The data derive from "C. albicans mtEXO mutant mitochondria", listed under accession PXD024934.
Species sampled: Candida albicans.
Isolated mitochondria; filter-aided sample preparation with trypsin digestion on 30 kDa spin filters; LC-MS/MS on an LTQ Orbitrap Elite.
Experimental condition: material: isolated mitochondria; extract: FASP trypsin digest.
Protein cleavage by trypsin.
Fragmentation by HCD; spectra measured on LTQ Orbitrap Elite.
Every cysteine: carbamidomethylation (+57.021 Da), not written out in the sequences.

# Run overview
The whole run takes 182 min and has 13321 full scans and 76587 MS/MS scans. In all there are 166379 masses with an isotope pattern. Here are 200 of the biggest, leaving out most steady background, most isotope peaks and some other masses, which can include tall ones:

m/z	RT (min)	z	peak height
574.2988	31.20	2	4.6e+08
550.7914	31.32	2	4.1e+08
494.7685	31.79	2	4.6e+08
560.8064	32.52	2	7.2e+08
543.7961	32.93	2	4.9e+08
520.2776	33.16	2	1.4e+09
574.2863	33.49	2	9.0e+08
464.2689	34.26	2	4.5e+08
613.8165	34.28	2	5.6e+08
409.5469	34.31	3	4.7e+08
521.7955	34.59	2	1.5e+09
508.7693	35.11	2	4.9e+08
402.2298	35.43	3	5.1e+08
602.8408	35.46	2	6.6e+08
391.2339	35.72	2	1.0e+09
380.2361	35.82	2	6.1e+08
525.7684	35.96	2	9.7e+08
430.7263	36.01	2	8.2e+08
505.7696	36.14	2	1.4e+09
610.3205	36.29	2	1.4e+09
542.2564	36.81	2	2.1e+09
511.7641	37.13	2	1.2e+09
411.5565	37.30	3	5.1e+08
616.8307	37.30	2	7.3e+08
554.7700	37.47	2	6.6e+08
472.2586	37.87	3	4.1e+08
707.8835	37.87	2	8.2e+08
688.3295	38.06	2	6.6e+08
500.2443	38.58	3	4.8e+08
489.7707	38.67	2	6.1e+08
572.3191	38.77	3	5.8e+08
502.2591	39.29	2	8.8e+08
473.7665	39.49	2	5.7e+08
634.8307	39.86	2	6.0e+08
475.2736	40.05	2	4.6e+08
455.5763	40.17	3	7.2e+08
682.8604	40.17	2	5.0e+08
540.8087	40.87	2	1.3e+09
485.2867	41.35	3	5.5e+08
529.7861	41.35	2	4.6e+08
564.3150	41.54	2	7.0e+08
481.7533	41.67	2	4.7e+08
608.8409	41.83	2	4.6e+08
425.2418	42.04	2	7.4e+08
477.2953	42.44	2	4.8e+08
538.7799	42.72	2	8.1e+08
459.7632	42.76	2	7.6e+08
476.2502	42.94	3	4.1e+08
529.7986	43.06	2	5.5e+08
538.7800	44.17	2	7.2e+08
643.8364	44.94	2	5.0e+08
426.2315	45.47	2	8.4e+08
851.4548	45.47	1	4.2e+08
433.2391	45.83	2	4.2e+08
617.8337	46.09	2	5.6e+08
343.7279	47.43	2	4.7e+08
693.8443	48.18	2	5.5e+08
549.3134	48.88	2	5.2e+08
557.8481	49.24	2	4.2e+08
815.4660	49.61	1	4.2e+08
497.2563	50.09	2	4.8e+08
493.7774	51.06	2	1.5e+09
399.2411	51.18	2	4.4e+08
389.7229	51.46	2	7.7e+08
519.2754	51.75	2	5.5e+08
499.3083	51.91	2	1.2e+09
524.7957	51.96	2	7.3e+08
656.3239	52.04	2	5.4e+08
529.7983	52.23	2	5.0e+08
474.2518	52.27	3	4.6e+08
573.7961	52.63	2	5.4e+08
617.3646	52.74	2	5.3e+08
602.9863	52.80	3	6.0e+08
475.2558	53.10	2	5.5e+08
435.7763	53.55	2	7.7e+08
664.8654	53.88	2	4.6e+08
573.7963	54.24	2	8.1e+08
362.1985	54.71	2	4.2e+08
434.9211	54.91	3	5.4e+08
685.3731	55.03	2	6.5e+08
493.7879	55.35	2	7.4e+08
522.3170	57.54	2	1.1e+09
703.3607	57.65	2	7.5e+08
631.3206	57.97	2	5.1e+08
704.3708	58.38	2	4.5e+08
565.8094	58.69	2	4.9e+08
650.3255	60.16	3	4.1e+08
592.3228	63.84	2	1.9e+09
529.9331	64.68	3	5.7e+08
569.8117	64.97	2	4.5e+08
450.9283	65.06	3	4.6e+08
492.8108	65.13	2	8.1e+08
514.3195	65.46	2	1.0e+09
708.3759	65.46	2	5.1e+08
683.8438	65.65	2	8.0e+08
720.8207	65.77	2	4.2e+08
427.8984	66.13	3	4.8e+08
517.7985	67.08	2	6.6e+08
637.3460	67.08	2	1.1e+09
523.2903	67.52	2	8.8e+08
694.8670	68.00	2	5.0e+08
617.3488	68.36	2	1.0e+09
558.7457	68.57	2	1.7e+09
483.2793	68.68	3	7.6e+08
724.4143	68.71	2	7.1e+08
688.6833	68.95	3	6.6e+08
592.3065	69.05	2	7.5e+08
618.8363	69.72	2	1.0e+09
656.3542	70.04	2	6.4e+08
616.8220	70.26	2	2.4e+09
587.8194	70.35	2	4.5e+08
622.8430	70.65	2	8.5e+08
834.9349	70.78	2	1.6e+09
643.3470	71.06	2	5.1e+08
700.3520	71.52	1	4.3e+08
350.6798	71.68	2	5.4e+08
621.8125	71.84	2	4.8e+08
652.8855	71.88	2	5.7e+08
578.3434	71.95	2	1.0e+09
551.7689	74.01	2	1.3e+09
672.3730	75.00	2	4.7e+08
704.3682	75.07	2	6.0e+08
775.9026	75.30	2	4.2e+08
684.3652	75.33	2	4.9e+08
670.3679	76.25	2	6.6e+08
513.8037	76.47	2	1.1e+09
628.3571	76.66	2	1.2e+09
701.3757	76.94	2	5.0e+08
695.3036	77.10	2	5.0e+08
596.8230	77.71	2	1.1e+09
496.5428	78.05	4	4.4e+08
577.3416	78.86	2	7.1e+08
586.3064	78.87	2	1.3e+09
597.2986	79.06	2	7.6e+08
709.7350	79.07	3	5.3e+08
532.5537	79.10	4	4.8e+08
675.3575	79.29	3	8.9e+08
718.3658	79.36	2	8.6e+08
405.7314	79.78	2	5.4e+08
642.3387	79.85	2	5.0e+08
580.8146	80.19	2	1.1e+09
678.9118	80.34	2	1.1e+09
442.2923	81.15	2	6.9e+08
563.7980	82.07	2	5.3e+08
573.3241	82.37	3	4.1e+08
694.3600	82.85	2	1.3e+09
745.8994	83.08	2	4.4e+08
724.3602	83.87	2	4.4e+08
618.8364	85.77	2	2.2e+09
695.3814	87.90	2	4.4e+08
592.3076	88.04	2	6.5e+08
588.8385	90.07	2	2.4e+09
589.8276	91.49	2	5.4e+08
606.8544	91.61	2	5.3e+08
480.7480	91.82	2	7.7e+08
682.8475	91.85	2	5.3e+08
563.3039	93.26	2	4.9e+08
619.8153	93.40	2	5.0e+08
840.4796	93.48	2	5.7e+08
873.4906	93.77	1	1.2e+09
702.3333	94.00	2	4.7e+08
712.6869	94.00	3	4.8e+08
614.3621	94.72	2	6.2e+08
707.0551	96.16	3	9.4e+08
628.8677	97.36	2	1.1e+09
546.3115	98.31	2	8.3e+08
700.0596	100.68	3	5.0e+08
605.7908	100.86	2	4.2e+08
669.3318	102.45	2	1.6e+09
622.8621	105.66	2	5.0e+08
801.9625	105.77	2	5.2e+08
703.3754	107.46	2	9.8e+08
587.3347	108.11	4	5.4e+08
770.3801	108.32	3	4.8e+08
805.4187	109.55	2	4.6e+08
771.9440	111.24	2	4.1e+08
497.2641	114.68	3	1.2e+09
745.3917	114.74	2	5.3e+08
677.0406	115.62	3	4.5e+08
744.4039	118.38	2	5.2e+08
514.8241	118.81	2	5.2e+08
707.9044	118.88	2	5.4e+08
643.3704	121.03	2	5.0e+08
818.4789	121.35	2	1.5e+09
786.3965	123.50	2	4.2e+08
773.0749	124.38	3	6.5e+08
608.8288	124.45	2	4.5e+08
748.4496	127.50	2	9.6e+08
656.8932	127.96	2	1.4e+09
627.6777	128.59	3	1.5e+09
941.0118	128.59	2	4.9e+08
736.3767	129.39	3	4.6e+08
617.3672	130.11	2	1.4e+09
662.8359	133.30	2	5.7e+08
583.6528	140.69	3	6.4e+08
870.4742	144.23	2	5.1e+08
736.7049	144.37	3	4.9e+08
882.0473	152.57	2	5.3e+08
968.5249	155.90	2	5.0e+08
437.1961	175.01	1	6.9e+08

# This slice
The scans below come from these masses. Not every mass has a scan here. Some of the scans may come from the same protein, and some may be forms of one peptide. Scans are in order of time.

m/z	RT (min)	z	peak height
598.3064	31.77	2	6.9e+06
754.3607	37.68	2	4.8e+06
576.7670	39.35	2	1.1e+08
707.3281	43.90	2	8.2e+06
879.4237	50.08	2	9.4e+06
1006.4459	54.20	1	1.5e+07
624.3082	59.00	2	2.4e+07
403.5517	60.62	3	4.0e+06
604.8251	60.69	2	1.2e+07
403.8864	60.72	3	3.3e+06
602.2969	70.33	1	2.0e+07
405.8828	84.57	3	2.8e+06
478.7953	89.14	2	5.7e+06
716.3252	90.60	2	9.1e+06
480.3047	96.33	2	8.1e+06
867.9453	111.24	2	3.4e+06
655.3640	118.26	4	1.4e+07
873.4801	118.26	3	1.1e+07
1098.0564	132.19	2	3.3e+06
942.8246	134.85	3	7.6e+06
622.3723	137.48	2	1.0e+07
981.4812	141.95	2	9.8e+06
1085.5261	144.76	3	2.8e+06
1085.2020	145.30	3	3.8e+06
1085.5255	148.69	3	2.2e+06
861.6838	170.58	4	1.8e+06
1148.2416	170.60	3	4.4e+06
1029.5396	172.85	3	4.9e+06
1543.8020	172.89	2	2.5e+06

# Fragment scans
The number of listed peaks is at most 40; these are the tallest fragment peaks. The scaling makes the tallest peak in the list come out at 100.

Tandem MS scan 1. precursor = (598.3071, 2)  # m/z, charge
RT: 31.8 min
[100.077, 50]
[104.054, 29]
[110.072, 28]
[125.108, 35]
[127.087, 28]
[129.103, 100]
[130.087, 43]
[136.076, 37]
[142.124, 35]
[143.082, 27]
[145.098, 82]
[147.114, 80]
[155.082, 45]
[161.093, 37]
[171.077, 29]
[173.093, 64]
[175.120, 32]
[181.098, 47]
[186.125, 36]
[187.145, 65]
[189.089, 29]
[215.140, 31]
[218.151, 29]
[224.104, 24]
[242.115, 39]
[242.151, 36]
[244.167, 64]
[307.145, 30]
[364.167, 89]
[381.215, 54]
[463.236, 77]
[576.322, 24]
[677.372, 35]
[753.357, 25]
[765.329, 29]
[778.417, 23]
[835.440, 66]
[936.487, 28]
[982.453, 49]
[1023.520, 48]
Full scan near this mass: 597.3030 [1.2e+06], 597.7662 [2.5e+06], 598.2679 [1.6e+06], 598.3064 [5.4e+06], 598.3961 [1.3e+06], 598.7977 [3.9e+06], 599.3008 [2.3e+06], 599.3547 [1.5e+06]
Peptide call: ATSTGTTIVGCK
Match confidence: firm, 99%
Source protein: proteasome endopeptidase complex (PUP1, A0A1D8PU67)
Peak labels: 129.103 [y1-H2O], 364.167 [y3], 145.098 [a2], 147.114 [y1], 463.236 [y4], 835.440 [y8], 187.145 [internal TI-CO], 173.093 [b2], 1023.520 [y10], 155.082 [b2-H2O], 130.087 [y1-NH3], 242.115 [b3-H2O], 161.093 [internal TS-CO], 677.372 [y6], 215.140 [internal TI], 307.145 [y2], 171.077 [internal TS-H2O], 189.089 [internal TS], 936.487 [y9], 576.322 [y5], 778.417 [y7]

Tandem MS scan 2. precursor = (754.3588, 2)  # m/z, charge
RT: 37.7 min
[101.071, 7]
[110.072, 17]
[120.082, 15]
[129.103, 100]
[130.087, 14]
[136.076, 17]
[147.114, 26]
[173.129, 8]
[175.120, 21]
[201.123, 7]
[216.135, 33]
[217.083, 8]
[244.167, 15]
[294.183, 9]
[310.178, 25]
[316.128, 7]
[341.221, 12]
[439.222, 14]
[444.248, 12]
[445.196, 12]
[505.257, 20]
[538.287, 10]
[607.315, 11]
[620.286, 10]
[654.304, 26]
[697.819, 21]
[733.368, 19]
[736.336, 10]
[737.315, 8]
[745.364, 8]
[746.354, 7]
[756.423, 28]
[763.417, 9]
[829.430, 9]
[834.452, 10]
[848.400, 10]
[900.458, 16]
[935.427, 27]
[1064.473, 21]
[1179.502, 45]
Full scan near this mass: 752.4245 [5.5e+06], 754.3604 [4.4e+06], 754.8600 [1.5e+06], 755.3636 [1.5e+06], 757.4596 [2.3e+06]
Peptide call: ISKDESDIDCAVR
Match confidence: firm, 99%
Source protein: Decapping enzyme complex catalytic subunit (DCP2, A0A1D8PTQ2)
Peak labels: 1179.502 [y10], 935.427 [y8], 654.304 [y11^2], 1064.473 [y9], 697.819 [y12^2], 175.120 [y1], 505.257 [y4], 733.368 [y6], 444.248 [b4], 445.196 [internal ESDI], 848.400 [y7], 620.286 [y5], 173.129 [a2], 201.123 [b2]

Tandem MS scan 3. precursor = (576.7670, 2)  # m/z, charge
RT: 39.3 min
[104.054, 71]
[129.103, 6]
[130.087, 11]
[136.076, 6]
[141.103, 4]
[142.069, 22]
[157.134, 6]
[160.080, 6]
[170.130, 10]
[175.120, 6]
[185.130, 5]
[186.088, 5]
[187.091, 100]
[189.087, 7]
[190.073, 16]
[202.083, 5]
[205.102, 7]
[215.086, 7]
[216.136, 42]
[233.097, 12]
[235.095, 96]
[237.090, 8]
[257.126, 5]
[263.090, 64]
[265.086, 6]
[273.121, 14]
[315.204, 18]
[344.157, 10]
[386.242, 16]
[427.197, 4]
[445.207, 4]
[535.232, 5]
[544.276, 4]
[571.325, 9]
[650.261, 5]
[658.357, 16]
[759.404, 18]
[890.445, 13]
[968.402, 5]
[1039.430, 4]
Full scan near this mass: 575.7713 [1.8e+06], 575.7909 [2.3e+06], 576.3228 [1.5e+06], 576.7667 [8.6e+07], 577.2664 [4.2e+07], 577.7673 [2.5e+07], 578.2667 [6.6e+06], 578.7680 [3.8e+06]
Peptide call: IANGFDEACR
Match confidence: fair, 70%
Other possibilities: something else (speculative, 30%)
Source protein: T-complex protein 1 subunit epsilon (CCT5, Q59Z12), if the peptide is right
Peak labels: 157.134 [a2], 175.120 [y1], 650.261 [y5], 968.402 [y8], 535.232 [y4], 185.130 [b2], 1039.430 [y9]

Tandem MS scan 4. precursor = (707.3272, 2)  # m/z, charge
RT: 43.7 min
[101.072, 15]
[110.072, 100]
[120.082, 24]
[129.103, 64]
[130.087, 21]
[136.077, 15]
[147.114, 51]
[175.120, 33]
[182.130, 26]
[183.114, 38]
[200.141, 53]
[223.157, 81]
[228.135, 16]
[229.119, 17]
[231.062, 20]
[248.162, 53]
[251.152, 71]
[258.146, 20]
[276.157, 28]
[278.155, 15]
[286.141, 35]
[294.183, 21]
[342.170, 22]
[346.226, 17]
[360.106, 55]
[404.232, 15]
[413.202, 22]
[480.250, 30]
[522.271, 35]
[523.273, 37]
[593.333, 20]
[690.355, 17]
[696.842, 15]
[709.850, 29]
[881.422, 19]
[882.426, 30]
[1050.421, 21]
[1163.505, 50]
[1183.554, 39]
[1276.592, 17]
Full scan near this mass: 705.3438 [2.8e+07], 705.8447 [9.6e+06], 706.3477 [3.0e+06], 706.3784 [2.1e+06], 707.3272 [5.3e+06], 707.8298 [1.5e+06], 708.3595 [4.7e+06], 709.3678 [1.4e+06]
Peptide call: HLIDENDCIER
Match confidence: good, 90%
Source protein: Decapping enzyme complex catalytic subunit (DCP2, A0A1D8PTQ2)
Peak labels: 110.072 [immonium H], 223.157 [a2], 251.152 [b2], 1163.505 [y9], 175.120 [y1], 1050.421 [y8], 1276.592 [y10], 346.226 [b3-H2O]

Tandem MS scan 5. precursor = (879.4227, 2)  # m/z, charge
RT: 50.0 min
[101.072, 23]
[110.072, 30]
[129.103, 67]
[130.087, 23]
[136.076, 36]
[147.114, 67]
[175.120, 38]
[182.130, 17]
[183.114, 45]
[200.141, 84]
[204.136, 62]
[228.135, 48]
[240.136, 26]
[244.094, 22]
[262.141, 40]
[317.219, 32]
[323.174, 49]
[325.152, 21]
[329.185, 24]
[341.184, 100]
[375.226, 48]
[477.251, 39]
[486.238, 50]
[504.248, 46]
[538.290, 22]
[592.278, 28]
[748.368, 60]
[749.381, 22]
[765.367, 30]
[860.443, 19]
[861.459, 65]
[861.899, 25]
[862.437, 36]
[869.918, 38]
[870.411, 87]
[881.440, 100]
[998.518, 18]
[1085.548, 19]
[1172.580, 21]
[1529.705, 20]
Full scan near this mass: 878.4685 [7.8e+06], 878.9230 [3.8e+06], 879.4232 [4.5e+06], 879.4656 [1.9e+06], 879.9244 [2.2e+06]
Peptide call: QVNENSSHLGVDCLGK isolated at M+1
Match confidence: firm, 99%
Source protein: T-complex protein 1 subunit epsilon (CCT5, Q59Z12)
Peak labels: 870.411 [parent-NH3^2], 200.141 [a2], 147.114 [y1], 129.103 [y1-H2O], 861.459 [y8], 204.136 [y2], 748.368 [y7], 228.135 [b2], 477.251 [y4], 869.918 [parent-H2O^2], 317.219 [y3], 110.072 [immonium H], 765.367 [y14^2], 592.278 [y5], 130.087 [y1-NH3], 101.072 [a1], 244.094 [internal NE], 1172.580 [y11], 325.152 [b3-NH3], 1529.705 [y14], 1085.548 [y10], 998.518 [y9]

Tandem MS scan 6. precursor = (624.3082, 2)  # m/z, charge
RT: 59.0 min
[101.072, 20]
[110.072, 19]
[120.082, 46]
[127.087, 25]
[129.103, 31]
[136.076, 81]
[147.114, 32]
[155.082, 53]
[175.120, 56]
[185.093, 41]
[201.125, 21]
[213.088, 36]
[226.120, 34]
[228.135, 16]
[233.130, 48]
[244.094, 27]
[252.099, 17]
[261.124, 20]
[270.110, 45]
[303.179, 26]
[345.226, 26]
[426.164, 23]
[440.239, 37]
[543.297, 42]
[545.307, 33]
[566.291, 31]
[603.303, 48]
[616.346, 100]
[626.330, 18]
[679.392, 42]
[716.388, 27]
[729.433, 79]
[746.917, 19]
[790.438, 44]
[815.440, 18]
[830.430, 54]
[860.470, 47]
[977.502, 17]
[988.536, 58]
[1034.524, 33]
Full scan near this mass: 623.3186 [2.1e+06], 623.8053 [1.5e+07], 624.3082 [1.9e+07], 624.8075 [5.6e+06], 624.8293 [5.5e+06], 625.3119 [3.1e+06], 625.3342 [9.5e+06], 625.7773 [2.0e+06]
Peptide call: GSNEMIAAEGIR
Match confidence: firm, 98%
Source protein: T-complex protein 1 subunit epsilon (CCT5, Q59Z12)
Peak labels: 616.346 [y6], 729.433 [y7], 175.120 [y1], 860.470 [y8], 545.307 [y5], 345.226 [y3]
Probable co-eluting peptide: DPGFNLYHGAR, 2+, precursor 623.80. Ions: 213.088 [b2], 270.110 [b3], 303.179 [y3], 440.239 [y4], 603.303 [y5], 716.388 [y6], 830.430 [y7], 977.502 [y8], 1034.524 [y9]

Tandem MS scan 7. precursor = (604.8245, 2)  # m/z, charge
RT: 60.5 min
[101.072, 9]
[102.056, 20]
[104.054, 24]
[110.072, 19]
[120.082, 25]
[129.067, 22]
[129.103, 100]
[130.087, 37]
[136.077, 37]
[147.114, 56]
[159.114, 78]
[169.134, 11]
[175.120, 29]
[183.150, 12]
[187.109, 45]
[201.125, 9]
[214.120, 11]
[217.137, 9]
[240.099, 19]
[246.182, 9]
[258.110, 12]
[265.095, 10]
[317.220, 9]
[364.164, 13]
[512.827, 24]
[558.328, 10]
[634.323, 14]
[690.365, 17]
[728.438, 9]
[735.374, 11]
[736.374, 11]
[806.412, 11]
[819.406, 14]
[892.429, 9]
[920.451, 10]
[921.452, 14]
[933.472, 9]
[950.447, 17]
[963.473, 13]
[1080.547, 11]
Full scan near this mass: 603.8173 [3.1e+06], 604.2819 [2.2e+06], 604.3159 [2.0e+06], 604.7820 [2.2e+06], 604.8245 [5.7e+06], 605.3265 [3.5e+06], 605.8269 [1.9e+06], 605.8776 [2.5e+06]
Peptide call: KFQEMIDAVK
Match confidence: firm, 99%
Source protein: T-complex protein 1 subunit epsilon (CCT5, Q59Z12)
Peak labels: 129.103 [y1-H2O], 147.114 [y1], 130.087 [y1-NH3], 120.082 [immonium F], 104.054 [immonium M], 102.056 [immonium E], 963.473 [b8], 1080.547 [y9], 246.182 [y2], 317.220 [y3], 933.472 [y8], 101.072 [immonium Q], 892.429 [b7]
Probable co-eluting peptide: SVVNATGPFADK, 2+, precursor 603.32. Ions: 187.109 [b2], 634.323 [y6], 735.374 [y7], 806.412 [y8], 920.451 [y9]

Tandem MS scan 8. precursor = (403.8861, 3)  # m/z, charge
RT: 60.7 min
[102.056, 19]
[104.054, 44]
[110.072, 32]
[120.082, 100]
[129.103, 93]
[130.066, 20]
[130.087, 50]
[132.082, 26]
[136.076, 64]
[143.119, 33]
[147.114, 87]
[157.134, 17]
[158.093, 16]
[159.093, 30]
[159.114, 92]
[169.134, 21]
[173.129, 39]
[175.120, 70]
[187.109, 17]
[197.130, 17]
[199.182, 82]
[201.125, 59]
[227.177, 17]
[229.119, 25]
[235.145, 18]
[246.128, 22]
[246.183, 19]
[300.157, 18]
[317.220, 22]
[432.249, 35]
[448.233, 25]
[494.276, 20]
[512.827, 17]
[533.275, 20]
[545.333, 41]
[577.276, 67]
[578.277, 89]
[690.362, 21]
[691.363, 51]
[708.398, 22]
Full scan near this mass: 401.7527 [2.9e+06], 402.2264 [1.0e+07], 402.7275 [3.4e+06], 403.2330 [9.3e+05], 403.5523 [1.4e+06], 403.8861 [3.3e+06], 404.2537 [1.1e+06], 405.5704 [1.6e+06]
Peptide call: KFQEMIDAVK isolated at M+1
Match confidence: firm, 99%
Source protein: T-complex protein 1 subunit epsilon (CCT5, Q59Z12)
Peak labels: 120.082 [immonium F], 129.103 [y1-H2O], 159.114 [y3^2], 147.114 [y1], 130.087 [y1-NH3], 104.054 [immonium M], 545.333 [y5], 432.249 [y4], 317.220 [y3], 533.275 [b4], 102.056 [immonium E], 246.183 [y2], 300.157 [internal IDA]

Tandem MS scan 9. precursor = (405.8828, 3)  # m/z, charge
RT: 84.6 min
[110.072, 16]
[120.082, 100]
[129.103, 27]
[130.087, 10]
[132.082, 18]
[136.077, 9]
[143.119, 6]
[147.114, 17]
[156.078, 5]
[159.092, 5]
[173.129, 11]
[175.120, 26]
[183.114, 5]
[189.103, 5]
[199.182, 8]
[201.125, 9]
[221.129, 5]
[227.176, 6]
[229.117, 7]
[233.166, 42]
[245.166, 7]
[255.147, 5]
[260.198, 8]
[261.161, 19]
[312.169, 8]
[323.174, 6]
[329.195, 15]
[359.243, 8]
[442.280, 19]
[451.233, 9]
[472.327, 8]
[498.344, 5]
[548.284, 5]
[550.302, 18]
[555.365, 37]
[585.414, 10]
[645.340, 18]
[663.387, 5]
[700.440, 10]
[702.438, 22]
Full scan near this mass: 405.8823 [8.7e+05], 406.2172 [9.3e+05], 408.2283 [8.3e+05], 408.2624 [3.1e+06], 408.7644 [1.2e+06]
Peptide call: unknown

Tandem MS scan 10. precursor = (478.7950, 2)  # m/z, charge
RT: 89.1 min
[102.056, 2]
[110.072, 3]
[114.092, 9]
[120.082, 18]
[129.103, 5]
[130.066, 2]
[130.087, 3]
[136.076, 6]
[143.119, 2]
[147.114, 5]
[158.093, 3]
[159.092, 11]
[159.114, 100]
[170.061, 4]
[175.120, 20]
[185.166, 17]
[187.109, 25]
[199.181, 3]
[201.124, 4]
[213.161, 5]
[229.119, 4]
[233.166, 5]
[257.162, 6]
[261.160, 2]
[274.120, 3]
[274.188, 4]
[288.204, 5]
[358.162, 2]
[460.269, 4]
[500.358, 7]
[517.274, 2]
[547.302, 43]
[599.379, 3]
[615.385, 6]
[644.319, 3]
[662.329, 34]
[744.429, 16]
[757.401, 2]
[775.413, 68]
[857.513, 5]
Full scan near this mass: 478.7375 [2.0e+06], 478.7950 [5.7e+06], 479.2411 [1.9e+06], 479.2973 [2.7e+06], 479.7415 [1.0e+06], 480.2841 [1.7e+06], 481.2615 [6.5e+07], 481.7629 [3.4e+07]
Peptide call: VLEDLLVR
Match confidence: firm, 99%
Source protein: Decapping enzyme complex catalytic subunit (DCP2, A0A1D8PTQ2)
Peak labels: 175.120 [y1], 185.166 [a2], 744.429 [y6], 500.358 [y4], 257.162 [y2-NH3], 615.385 [y5], 857.513 [y7], 213.161 [b2], 274.188 [y2], 158.093 [y1-NH3], 102.056 [immonium E]

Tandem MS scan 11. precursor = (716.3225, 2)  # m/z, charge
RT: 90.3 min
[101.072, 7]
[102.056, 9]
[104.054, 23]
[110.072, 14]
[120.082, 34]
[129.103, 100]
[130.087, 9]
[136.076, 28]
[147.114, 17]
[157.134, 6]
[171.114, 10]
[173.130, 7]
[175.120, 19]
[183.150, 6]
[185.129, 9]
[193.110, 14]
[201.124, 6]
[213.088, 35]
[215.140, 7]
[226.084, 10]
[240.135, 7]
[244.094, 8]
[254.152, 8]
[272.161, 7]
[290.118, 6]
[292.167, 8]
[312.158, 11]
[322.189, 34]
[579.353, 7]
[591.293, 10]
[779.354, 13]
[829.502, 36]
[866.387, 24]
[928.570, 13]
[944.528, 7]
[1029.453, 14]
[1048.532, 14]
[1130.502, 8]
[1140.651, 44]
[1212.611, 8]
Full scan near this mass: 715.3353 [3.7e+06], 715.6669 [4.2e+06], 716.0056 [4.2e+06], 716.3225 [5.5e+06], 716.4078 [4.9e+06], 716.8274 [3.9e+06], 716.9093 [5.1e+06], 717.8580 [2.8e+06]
Peptide call: IGMTYSGMGPDFR
Match confidence: good, 90%
Source protein: Proteasome subunit alpha type (PRE8, A0A1D8PTY6)
Peak labels: 322.189 [y2], 120.082 [immonium F], 136.076 [immonium Y], 866.387 [y8], 104.054 [immonium M], 175.120 [y1], 1029.453 [y9], 779.354 [y7], 591.293 [y5], 171.114 [b2], 1130.502 [y10], 290.118 [internal GMT]

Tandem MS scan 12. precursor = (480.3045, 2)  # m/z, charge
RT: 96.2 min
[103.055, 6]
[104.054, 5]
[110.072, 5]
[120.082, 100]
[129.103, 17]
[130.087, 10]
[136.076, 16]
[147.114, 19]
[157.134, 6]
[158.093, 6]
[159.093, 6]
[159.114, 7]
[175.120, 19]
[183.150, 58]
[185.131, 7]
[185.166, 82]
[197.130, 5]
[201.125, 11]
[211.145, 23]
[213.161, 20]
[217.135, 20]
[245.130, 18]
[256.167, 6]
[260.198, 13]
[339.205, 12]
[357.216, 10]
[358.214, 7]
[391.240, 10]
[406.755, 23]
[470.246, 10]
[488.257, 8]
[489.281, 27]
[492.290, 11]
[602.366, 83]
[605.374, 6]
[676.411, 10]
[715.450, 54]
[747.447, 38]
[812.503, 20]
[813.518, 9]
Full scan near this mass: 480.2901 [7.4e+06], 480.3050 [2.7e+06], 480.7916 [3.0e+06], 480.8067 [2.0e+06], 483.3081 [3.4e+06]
Peptide call: VIAALTMLK
Match confidence: firm, 99%
Source protein: proteasome endopeptidase complex (PUP1, A0A1D8PU67)
Peak labels: 185.166 [a2], 747.447 [y7], 213.161 [b2], 147.114 [y1], 129.103 [y1-H2O], 260.198 [y2], 492.290 [y4], 676.411 [y6], 391.240 [y3], 357.216 [internal AALT], 130.087 [y1-NH3], 605.374 [y5], 256.167 [internal IAA], 104.054 [immonium M]
Probable co-eluting peptide: FPILNSLR, 2+, precursor 480.29. Ions: 175.120 [y1], 245.130 [b2], 358.214 [b3], 489.281 [y4], 602.366 [y5], 715.450 [y6], 812.503 [y7]

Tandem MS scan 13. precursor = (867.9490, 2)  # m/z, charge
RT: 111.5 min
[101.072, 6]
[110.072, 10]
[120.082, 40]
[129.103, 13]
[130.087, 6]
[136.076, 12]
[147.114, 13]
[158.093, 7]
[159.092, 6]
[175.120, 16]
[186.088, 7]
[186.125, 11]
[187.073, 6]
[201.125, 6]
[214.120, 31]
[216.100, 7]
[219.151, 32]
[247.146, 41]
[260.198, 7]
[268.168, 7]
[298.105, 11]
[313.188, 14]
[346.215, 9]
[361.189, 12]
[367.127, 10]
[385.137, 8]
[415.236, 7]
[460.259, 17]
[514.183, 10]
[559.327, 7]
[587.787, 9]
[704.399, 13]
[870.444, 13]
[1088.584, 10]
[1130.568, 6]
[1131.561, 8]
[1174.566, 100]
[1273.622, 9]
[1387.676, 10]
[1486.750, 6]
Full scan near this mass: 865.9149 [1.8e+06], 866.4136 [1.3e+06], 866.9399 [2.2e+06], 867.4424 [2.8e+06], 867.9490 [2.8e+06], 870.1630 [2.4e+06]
Peptide call: FVVNVPEEDLSSIER isolated at M+2
Match confidence: good, 90%
Source protein: Decapping enzyme complex catalytic subunit (DCP2, A0A1D8PTQ2)
Peak labels: 1174.566 [y10], 247.146 [b2], 120.082 [immonium F], 219.151 [a2], 214.120 [internal VN], 460.259 [b4], 175.120 [y1], 313.188 [internal VVN], 704.399 [y6], 186.125 [internal VN-CO], 1387.676 [y12], 587.787 [y10^2], 346.215 [b3], 559.327 [b5], 158.093 [y1-NH3], 1486.750 [y13], 201.125 [internal LS]

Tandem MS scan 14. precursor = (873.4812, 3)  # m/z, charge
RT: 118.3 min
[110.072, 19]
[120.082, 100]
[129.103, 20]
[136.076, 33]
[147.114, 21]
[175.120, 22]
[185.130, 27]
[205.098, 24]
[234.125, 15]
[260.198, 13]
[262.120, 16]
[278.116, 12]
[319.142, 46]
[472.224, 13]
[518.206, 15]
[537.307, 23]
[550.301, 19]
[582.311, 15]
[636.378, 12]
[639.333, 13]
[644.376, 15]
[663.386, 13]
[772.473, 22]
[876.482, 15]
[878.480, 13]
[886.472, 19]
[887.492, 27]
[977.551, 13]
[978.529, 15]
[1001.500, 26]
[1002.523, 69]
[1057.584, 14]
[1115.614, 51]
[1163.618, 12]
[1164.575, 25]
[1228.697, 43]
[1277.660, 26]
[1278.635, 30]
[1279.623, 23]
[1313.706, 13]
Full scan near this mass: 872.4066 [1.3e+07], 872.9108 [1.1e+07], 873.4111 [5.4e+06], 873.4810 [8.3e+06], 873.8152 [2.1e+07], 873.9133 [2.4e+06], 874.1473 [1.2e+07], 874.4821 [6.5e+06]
Peptide call: IAVEHLNTVADNILIDDKENLLR
Match confidence: firm, 99%
Source protein: T-complex protein 1 subunit epsilon (CCT5, Q59Z12)
Peak labels: 1002.523 [y8], 1115.614 [y9], 1228.697 [y10], 887.492 [y7], 185.130 [b2], 1277.660 [b12], 772.473 [y6], 175.120 [y1], 550.301 [b5], 110.072 [immonium H], 644.376 [y5], 978.529 [y17^2], 582.311 [b11^2], 878.480 [b8], 663.386 [b6], 977.551 [b9], 639.333 [b12^2], 1163.618 [b11]
Probable co-eluting peptide: FGNFNYDSYVNYIK, 2+, precursor 872.41. Ions: 147.114 [y1], 205.098 [b2], 260.198 [y2], 319.142 [b3], 537.307 [y4], 636.378 [y5], 886.472 [y7], 1001.500 [y8]

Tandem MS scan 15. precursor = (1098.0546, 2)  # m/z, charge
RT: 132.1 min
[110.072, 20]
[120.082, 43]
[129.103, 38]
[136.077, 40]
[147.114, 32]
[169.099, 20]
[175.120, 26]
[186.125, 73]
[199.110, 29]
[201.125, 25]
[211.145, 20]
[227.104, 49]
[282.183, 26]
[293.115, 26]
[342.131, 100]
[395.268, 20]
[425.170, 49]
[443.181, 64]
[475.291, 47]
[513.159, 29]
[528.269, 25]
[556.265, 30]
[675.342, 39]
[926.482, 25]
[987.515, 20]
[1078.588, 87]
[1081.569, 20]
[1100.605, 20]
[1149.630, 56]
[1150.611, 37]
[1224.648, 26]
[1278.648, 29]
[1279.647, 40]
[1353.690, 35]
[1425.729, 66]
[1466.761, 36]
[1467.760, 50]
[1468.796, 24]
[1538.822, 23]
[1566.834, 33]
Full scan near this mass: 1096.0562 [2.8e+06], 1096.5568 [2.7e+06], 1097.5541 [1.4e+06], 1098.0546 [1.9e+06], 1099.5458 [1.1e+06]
Peptide call: NVPEDTLFEAPTYEISQIK isolated at M+1
Match confidence: good, 90%
Source protein: Decapping enzyme complex catalytic subunit (DCP2, A0A1D8PTQ2)
Peak labels: 342.131 [internal PED], 1078.588 [y9], 186.125 [a2], 1425.729 [y12], 443.181 [internal PEDT], 1149.630 [y10], 475.291 [y4], 120.082 [immonium F], 136.077 [immonium Y], 1279.647 [y11 M+1], 129.103 [y1-H2O], 147.114 [y1], 556.265 [internal PEDTL], 1278.648 [y11], 1538.822 [y13]

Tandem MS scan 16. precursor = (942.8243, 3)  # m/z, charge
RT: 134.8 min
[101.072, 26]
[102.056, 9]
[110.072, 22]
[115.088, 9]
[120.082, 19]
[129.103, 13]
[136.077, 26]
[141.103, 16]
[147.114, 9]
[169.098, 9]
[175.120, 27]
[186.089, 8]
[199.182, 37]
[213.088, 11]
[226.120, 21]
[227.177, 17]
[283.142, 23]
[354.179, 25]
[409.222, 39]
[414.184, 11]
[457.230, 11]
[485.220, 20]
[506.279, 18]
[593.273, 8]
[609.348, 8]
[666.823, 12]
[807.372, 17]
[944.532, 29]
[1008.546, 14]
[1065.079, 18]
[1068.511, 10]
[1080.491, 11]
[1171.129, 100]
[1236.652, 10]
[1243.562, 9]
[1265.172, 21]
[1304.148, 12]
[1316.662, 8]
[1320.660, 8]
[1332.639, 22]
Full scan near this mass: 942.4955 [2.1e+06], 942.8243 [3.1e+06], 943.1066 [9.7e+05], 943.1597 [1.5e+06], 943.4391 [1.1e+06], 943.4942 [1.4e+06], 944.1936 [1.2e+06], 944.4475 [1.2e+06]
Peptide call: APQGMPDLSNAIVAQDEMGRPFIIVR isolated at M+1
Match confidence: good, 90%
Source protein: T-complex protein 1 subunit epsilon (CCT5, Q59Z12)
Peak labels: 1171.129 [y21^2], 175.120 [y1], 101.072 [immonium Q], 354.179 [b4], 283.142 [internal PQG], 485.220 [b5], 120.082 [immonium F], 1065.079 [y19^2], 141.103 [a2], 1008.546 [y18^2], 414.184 [internal PQGM], 1236.652 [y22^2], 169.098 [b2], 102.056 [immonium E], 609.348 [y10^2]

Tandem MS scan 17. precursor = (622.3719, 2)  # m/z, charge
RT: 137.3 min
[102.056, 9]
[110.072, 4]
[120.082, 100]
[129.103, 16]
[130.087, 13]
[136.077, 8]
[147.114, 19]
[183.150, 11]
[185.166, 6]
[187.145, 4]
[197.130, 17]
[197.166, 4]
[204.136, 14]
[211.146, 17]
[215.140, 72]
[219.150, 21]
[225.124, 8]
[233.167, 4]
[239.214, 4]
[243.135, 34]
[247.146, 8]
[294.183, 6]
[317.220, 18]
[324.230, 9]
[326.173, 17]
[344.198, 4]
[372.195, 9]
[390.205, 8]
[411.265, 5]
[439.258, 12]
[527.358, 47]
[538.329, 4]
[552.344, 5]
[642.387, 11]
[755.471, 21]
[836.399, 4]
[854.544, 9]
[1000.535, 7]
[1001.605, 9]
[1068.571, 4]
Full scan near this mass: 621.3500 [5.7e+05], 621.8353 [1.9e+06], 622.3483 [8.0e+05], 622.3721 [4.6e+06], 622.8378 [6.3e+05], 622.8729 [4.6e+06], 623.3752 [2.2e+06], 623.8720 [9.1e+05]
Peptide call: ELFVIDPLIGK
Match confidence: firm, 99%
Source protein: T-complex protein 1 subunit epsilon (CCT5, Q59Z12)
Peak labels: 120.082 [immonium F], 215.140 [a2], 527.358 [y5], 243.135 [b2], 219.150 [internal FV-CO], 755.471 [y7], 147.114 [y1], 317.220 [y3], 326.173 [internal IDP], 211.146 [internal PL], 129.103 [y1-H2O], 204.136 [y2], 130.087 [y1-NH3], 439.258 [internal IDPL], 642.387 [y6], 183.150 [internal PL-CO], 102.056 [a1], 854.544 [y8], 372.195 [b3-H2O], 324.230 [internal PLI], 1001.605 [y9], 390.205 [b3], 247.146 [internal FV], 225.124 [b2-H2O]

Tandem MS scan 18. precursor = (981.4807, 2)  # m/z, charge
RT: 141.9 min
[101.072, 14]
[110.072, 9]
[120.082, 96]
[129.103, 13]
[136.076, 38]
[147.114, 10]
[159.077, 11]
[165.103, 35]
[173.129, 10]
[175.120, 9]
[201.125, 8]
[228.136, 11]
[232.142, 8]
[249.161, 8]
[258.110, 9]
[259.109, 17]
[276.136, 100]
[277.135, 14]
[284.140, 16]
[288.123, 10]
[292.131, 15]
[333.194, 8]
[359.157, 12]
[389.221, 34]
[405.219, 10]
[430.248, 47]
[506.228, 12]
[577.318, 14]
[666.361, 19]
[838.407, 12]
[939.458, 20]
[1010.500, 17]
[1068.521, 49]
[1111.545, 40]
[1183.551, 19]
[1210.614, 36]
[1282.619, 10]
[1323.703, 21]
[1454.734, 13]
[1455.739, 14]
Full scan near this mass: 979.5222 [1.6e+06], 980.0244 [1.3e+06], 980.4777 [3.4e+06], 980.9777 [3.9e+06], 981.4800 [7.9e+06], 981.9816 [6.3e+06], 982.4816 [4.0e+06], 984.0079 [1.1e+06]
Peptide call: FQLYQVDPSGSYFPWK
Match confidence: firm, 99%
Source protein: Proteasome subunit alpha type (PRE8, A0A1D8PTY6)
Peak labels: 276.136 [b2], 120.082 [immonium F], 1068.521 [y9], 430.248 [y3], 136.076 [immonium Y], 389.221 [b3], 1183.551 [y10], 259.109 [b2-NH3], 284.140 [internal PW], 292.131 [internal YQ], 577.318 [y4], 101.072 [immonium Q], 129.103 [y1-H2O], 228.136 [internal QV], 147.114 [y1], 1282.619 [y11], 333.194 [y2]
Probable co-eluting peptide: TGEAFMIVTATGDSTFVGR, 2+, precursor 980.48. Ions: 159.077 [b2], 175.120 [y1], 232.142 [y2], 288.123 [b3], 359.157 [b4], 506.228 [b5], 666.361 [y6], 838.407 [y8], 939.458 [y9], 1010.500 [y10], 1111.545 [y11], 1210.614 [y12], 1323.703 [y13], 1454.734 [y14]

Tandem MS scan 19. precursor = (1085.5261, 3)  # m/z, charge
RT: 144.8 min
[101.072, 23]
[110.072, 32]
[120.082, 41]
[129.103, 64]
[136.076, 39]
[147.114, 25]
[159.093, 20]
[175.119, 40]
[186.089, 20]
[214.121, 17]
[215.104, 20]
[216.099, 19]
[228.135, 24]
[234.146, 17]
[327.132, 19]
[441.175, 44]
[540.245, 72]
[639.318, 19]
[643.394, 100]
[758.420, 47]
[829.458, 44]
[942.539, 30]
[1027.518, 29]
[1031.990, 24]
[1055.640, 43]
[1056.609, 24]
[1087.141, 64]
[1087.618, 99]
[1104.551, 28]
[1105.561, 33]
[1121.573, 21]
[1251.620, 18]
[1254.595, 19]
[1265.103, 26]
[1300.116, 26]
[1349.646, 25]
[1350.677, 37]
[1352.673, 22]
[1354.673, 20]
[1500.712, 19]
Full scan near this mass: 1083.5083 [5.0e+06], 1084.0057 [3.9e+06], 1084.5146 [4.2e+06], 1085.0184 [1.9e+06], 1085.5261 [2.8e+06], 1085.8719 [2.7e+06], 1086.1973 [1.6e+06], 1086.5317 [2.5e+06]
Peptide call: QSGANVVACQWGFDDEANHLLLAN[Deamidated]GLNAIR
Match confidence: good, 90%
Source protein: T-complex protein 1 subunit epsilon (CCT5, Q59Z12)
Peak labels: 643.394 [y6], 540.245 [b6-NH3], 758.420 [y7], 829.458 [y8], 441.175 [b5-NH3], 1055.640 [y10], 120.082 [immonium F], 175.119 [y1], 110.072 [immonium H], 942.539 [y9], 1027.518 [y19^2], 1300.116 [y23^2], 1349.646 [y24^2], 228.135 [internal LN], 101.072 [a1], 159.093 [immonium W], 186.089 [internal AN], 327.132 [b4-NH3], 216.099 [b2], 639.318 [b7-NH3], 214.121 [internal NV]

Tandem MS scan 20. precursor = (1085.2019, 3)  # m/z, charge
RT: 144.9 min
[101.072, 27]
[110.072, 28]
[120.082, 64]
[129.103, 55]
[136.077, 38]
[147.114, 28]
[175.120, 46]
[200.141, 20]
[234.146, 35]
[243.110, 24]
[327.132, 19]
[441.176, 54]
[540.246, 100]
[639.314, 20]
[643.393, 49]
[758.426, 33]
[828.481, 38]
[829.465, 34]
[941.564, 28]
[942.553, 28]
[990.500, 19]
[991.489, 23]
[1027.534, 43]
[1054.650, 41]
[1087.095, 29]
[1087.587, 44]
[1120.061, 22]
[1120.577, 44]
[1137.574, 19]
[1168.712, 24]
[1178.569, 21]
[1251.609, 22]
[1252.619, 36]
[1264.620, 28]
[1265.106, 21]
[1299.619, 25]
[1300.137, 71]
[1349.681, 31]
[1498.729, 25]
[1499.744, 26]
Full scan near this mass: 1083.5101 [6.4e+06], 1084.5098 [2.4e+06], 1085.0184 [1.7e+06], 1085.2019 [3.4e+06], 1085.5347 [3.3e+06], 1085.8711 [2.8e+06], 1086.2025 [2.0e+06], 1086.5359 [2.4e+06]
Relative to scan 19, this peptide measures about 0.97 Da lighter. Recurring here: that scan's y1 and y6. Shifted by that mass, divided by the ion's charge: scan 19's y8 to 828.481, y9 to 941.564, y10 to 1054.650, y23^2 to 1299.619.
Peptide call: QSGANVVACQWGFDDEANHLLLANGLNAIR
Match confidence: tentative, 60%
Other possibilities: something else (tentative, 40%)
Source protein: T-complex protein 1 subunit epsilon (CCT5, Q59Z12), if the peptide is right
Peak labels: 540.246 [b6-NH3], 120.082 [immonium F], 441.176 [b5-NH3], 643.393 [y6], 175.120 [y1], 1054.650 [y10], 828.481 [y8], 941.564 [y9], 110.072 [immonium H], 101.072 [a1], 1299.619 [y23^2], 243.110 [internal GAN], 1120.061 [y20^2], 639.314 [b7-NH3], 327.132 [b4-NH3]

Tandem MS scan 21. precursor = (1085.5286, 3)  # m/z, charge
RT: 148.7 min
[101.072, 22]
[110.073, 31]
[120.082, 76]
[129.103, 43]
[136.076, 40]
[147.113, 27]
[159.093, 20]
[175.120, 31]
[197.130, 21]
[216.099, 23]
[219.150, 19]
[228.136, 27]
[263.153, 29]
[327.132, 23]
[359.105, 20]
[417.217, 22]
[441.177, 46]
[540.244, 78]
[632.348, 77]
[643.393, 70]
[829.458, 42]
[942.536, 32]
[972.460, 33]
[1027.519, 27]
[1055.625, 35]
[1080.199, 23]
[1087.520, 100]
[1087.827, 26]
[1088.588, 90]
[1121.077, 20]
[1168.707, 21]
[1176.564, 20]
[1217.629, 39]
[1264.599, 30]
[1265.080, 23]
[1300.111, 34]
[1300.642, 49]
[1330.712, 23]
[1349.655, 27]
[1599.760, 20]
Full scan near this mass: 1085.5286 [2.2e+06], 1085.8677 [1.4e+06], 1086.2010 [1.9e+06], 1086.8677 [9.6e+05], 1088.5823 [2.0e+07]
Same precursor as scan 19, but 4 min later. Recurring here: scan 19's y1, y6, y8, y9, y10, y19^2, y23^2 and y24^2.
Peptide call: QSGANVVACQWGFDDEANHLLLAN[Deamidated]GLNAIR
Match confidence: good, 90%
Source protein: T-complex protein 1 subunit epsilon (CCT5, Q59Z12)
Peak labels: 540.244 [b6-NH3], 120.082 [immonium F], 643.393 [y6], 441.177 [b5-NH3], 829.458 [y8], 1055.625 [y10], 1300.111 [y23^2], 942.536 [y9], 110.073 [immonium H], 175.120 [y1], 1264.599 [y22^2], 1027.519 [y19^2], 228.136 [internal LN], 1349.655 [y24^2], 216.099 [b2], 327.132 [b4-NH3], 101.072 [a1], 1168.707 [y11], 159.093 [immonium W]

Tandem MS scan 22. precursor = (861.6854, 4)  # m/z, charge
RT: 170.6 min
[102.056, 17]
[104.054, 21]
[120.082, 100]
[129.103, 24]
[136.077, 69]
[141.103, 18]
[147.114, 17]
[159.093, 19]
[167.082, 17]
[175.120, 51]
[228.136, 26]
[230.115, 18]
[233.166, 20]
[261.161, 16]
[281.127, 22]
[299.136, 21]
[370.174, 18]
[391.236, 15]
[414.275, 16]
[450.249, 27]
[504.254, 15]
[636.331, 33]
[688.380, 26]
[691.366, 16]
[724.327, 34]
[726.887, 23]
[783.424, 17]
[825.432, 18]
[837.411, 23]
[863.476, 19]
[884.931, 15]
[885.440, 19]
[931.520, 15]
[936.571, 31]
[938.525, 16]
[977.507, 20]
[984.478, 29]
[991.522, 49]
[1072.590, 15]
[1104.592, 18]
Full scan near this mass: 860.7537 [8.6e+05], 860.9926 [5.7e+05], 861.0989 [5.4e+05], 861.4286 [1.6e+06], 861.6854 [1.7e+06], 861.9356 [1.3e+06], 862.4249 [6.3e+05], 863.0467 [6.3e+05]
Peptide call: IWCAGAGTAADTEMVTQLIASNLELHALSQNR isolated at M+2
Match confidence: good, 90%
Source protein: proteasome endopeptidase complex (PUP1, A0A1D8PU67)
Peak labels: 175.120 [y1], 688.380 [y6], 726.887 [y13^2], 104.054 [immonium M], 159.093 [immonium W], 230.115 [internal AGT], 825.432 [y7], 783.424 [y14^2], 102.056 [immonium E], 938.525 [y8], 691.366 [y12^2], 504.254 [y4]

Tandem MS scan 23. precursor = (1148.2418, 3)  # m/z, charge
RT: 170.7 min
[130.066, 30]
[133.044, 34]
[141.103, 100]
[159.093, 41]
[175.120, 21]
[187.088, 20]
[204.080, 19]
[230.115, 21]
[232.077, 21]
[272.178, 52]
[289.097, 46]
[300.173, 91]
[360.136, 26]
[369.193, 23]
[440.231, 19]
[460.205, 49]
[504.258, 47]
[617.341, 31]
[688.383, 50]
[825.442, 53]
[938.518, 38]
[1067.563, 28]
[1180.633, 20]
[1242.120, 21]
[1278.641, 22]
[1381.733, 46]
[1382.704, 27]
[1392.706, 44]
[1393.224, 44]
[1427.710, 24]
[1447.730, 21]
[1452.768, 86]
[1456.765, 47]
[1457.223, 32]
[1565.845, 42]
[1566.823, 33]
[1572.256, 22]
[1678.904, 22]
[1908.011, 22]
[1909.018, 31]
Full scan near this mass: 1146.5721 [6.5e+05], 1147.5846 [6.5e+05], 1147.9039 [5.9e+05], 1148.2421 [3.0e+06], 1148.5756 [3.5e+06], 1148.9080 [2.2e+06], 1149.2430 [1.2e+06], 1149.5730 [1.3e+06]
Peptide call: IWCAGAGTAADTEMVTQLIASNLELHALSQNR isolated at M+1
Match confidence: good, 90%
Other possibilities: IWCAGAGTAADTEMVTQ[Deamidated]LIASNLELHALSQNR (speculative, 10%)
The extra dalton could be deamidation or an isotope peak.
Source protein: proteasome endopeptidase complex (PUP1, A0A1D8PU67)
Peak labels (best match): 300.173 [b2], 1452.768 [y13], 825.442 [y7], 272.178 [a2], 688.383 [y6], 460.205 [b3], 504.258 [y4], 1381.733 [y12], 289.097 [internal CAG], 1565.845 [y14], 159.093 [immonium W], 938.518 [y8], 133.044 [immonium C(cam)], 1909.018 [y17 M+1], 617.341 [y5], 1067.563 [y9], 360.136 [internal CAGA], 1427.710 [y27^2], 1908.011 [y17], 1678.904 [y15], 175.120 [y1], 230.115 [internal TQ], 1242.120 [y22^2], 232.077 [internal CA], 1447.730 [y28-NH3^2], 1180.633 [y10], 204.080 [internal CA-CO]

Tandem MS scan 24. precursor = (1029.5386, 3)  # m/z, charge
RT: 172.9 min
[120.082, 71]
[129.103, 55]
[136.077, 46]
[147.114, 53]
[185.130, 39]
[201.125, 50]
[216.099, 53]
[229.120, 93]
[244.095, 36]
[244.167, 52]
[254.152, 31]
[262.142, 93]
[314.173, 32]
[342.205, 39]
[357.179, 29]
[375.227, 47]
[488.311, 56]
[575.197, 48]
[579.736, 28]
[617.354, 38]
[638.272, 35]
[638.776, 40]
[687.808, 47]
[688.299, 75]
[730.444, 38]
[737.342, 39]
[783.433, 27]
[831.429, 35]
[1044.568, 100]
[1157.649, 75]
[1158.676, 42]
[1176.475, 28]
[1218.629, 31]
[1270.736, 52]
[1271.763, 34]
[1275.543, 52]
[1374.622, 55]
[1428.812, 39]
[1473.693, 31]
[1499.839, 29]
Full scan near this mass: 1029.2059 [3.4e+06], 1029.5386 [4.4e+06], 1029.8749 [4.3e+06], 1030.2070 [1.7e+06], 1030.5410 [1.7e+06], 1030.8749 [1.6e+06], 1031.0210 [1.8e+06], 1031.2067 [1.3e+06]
Peptide call: SQDDEIGDGTTGVVVLASALLDQALELIDK isolated at M+1
Match confidence: firm, 99%
Source protein: T-complex protein 1 subunit epsilon (CCT5, Q59Z12)
Peak labels: 1044.568 [y9], 229.120 [internal LD], 262.142 [y2], 1157.649 [y10], 488.311 [y4], 129.103 [y1-H2O], 1374.622 [b14], 147.114 [y1], 216.099 [b2], 1275.543 [b13], 1270.736 [y11], 201.125 [internal LD-CO], 575.197 [b5], 375.227 [y3], 1428.812 [y13], 342.205 [internal LLD], 185.130 [internal LA], 617.354 [y5], 730.444 [y6], 244.095 [internal QD], 314.173 [internal ALE], 1473.693 [b15], 1499.839 [y14], 357.179 [internal LDQ], 1176.475 [b12]

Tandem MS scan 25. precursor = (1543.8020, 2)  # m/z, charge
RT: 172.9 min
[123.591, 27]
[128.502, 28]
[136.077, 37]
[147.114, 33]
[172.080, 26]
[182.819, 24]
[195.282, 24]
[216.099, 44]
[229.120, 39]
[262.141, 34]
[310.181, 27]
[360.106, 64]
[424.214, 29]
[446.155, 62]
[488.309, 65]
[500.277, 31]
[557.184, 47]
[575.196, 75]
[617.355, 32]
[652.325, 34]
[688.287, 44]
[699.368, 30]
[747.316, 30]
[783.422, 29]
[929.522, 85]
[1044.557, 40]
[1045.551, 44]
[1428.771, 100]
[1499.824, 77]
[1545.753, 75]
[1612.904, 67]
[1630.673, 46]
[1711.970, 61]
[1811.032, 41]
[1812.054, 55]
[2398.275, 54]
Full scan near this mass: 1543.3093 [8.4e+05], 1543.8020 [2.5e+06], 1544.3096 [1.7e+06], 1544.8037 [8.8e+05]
Peptide call: SQDDEIGDGTTGVVVLASALLDQALELIDK isolated at M+1
Match confidence: firm, 99%
Source protein: T-complex protein 1 subunit epsilon (CCT5, Q59Z12)
Peak labels: 1428.771 [y13], 929.522 [y8], 1499.824 [y14], 575.196 [b5], 1612.904 [y15], 488.309 [y4], 360.106 [internal DDE], 446.155 [b4], 1711.970 [y16], 2398.275 [y24], 557.184 [b5-H2O], 1045.551 [y9 M+1], 216.099 [b2], 688.287 [b6], 1811.032 [y17], 1044.557 [y9], 229.120 [internal LD], 262.141 [y2], 147.114 [y1], 617.355 [y5]

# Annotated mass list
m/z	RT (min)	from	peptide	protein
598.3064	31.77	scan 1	ATSTGTTIVGCK	PUP1
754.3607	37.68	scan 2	ISKDESDIDCAVR	DCP2
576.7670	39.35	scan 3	IANGFDEACR (uncertain)	CCT5, if the peptide is right
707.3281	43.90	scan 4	HLIDENDCIER	DCP2
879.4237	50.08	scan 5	QVNENSSHLGVDCLGK isolated at M+1	CCT5
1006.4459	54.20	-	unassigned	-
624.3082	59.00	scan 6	GSNEMIAAEGIR	CCT5
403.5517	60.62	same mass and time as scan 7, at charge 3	KFQEMIDAVK	CCT5
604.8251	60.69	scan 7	KFQEMIDAVK	CCT5
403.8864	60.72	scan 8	KFQEMIDAVK isolated at M+1	CCT5
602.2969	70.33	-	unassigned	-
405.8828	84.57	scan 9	unassigned	-
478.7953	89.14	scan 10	VLEDLLVR	DCP2
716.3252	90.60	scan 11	IGMTYSGMGPDFR	PRE8
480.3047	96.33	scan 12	VIAALTMLK	PUP1
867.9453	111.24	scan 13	FVVNVPEEDLSSIER isolated at M+2	DCP2
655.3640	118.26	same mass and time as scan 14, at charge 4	IAVEHLNTVADNILIDDKENLLR	CCT5
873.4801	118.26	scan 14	IAVEHLNTVADNILIDDKENLLR	CCT5
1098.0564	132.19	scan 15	NVPEDTLFEAPTYEISQIK isolated at M+1	DCP2
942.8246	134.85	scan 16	APQGMPDLSNAIVAQDEMGRPFIIVR isolated at M+1	CCT5
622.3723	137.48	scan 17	ELFVIDPLIGK	CCT5
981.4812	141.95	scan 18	FQLYQVDPSGSYFPWK	PRE8
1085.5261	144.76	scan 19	QSGANVVACQWGFDDEANHLLLAN[Deamidated]GLNAIR	CCT5
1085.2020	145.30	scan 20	QSGANVVACQWGFDDEANHLLLANGLNAIR (uncertain)	CCT5, if the peptide is right
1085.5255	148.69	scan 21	QSGANVVACQWGFDDEANHLLLAN[Deamidated]GLNAIR	CCT5
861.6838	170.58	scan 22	IWCAGAGTAADTEMVTQLIASNLELHALSQNR isolated at M+2	PUP1
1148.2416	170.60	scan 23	IWCAGAGTAADTEMVTQLIASNLELHALSQNR isolated at M+1	PUP1
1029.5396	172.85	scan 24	SQDDEIGDGTTGVVVLASALLDQALELIDK isolated at M+1	CCT5
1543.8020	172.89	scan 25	SQDDEIGDGTTGVVVLASALLDQALELIDK isolated at M+1	CCT5

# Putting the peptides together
- Scans 1, 12, 22 and 23: 3 peptides of proteasome endopeptidase complex (PUP1, A0A1D8PU67). These scans cover residues 25-36, 70-101 and 105-113 of its 272 residues.
- Scans 2, 4, 10, 13 and 15: 5 peptides of Decapping enzyme complex catalytic subunit (DCP2, A0A1D8PTQ2). These scans cover residues 17-39, 134-146, 158-168 and 182-200 of its 907 residues.
- Scans 5, 6, 7, 8, 14, 16, 17, 19, 21, 24 and 25: 8 peptides of T-complex protein 1 subunit epsilon (CCT5, Q59Z12). These scans cover residues 4-29, 106-135, 152-174, 291-330, 396-407, 488-503 and 510-520 of its 548 residues. Scans 3 and 20 may belong here too.
- Scans 11 and 18: 2 peptides of Proteasome subunit alpha type (PRE8, A0A1D8PTY6). These scans cover residues 71-83 and 147-162 of its 251 residues.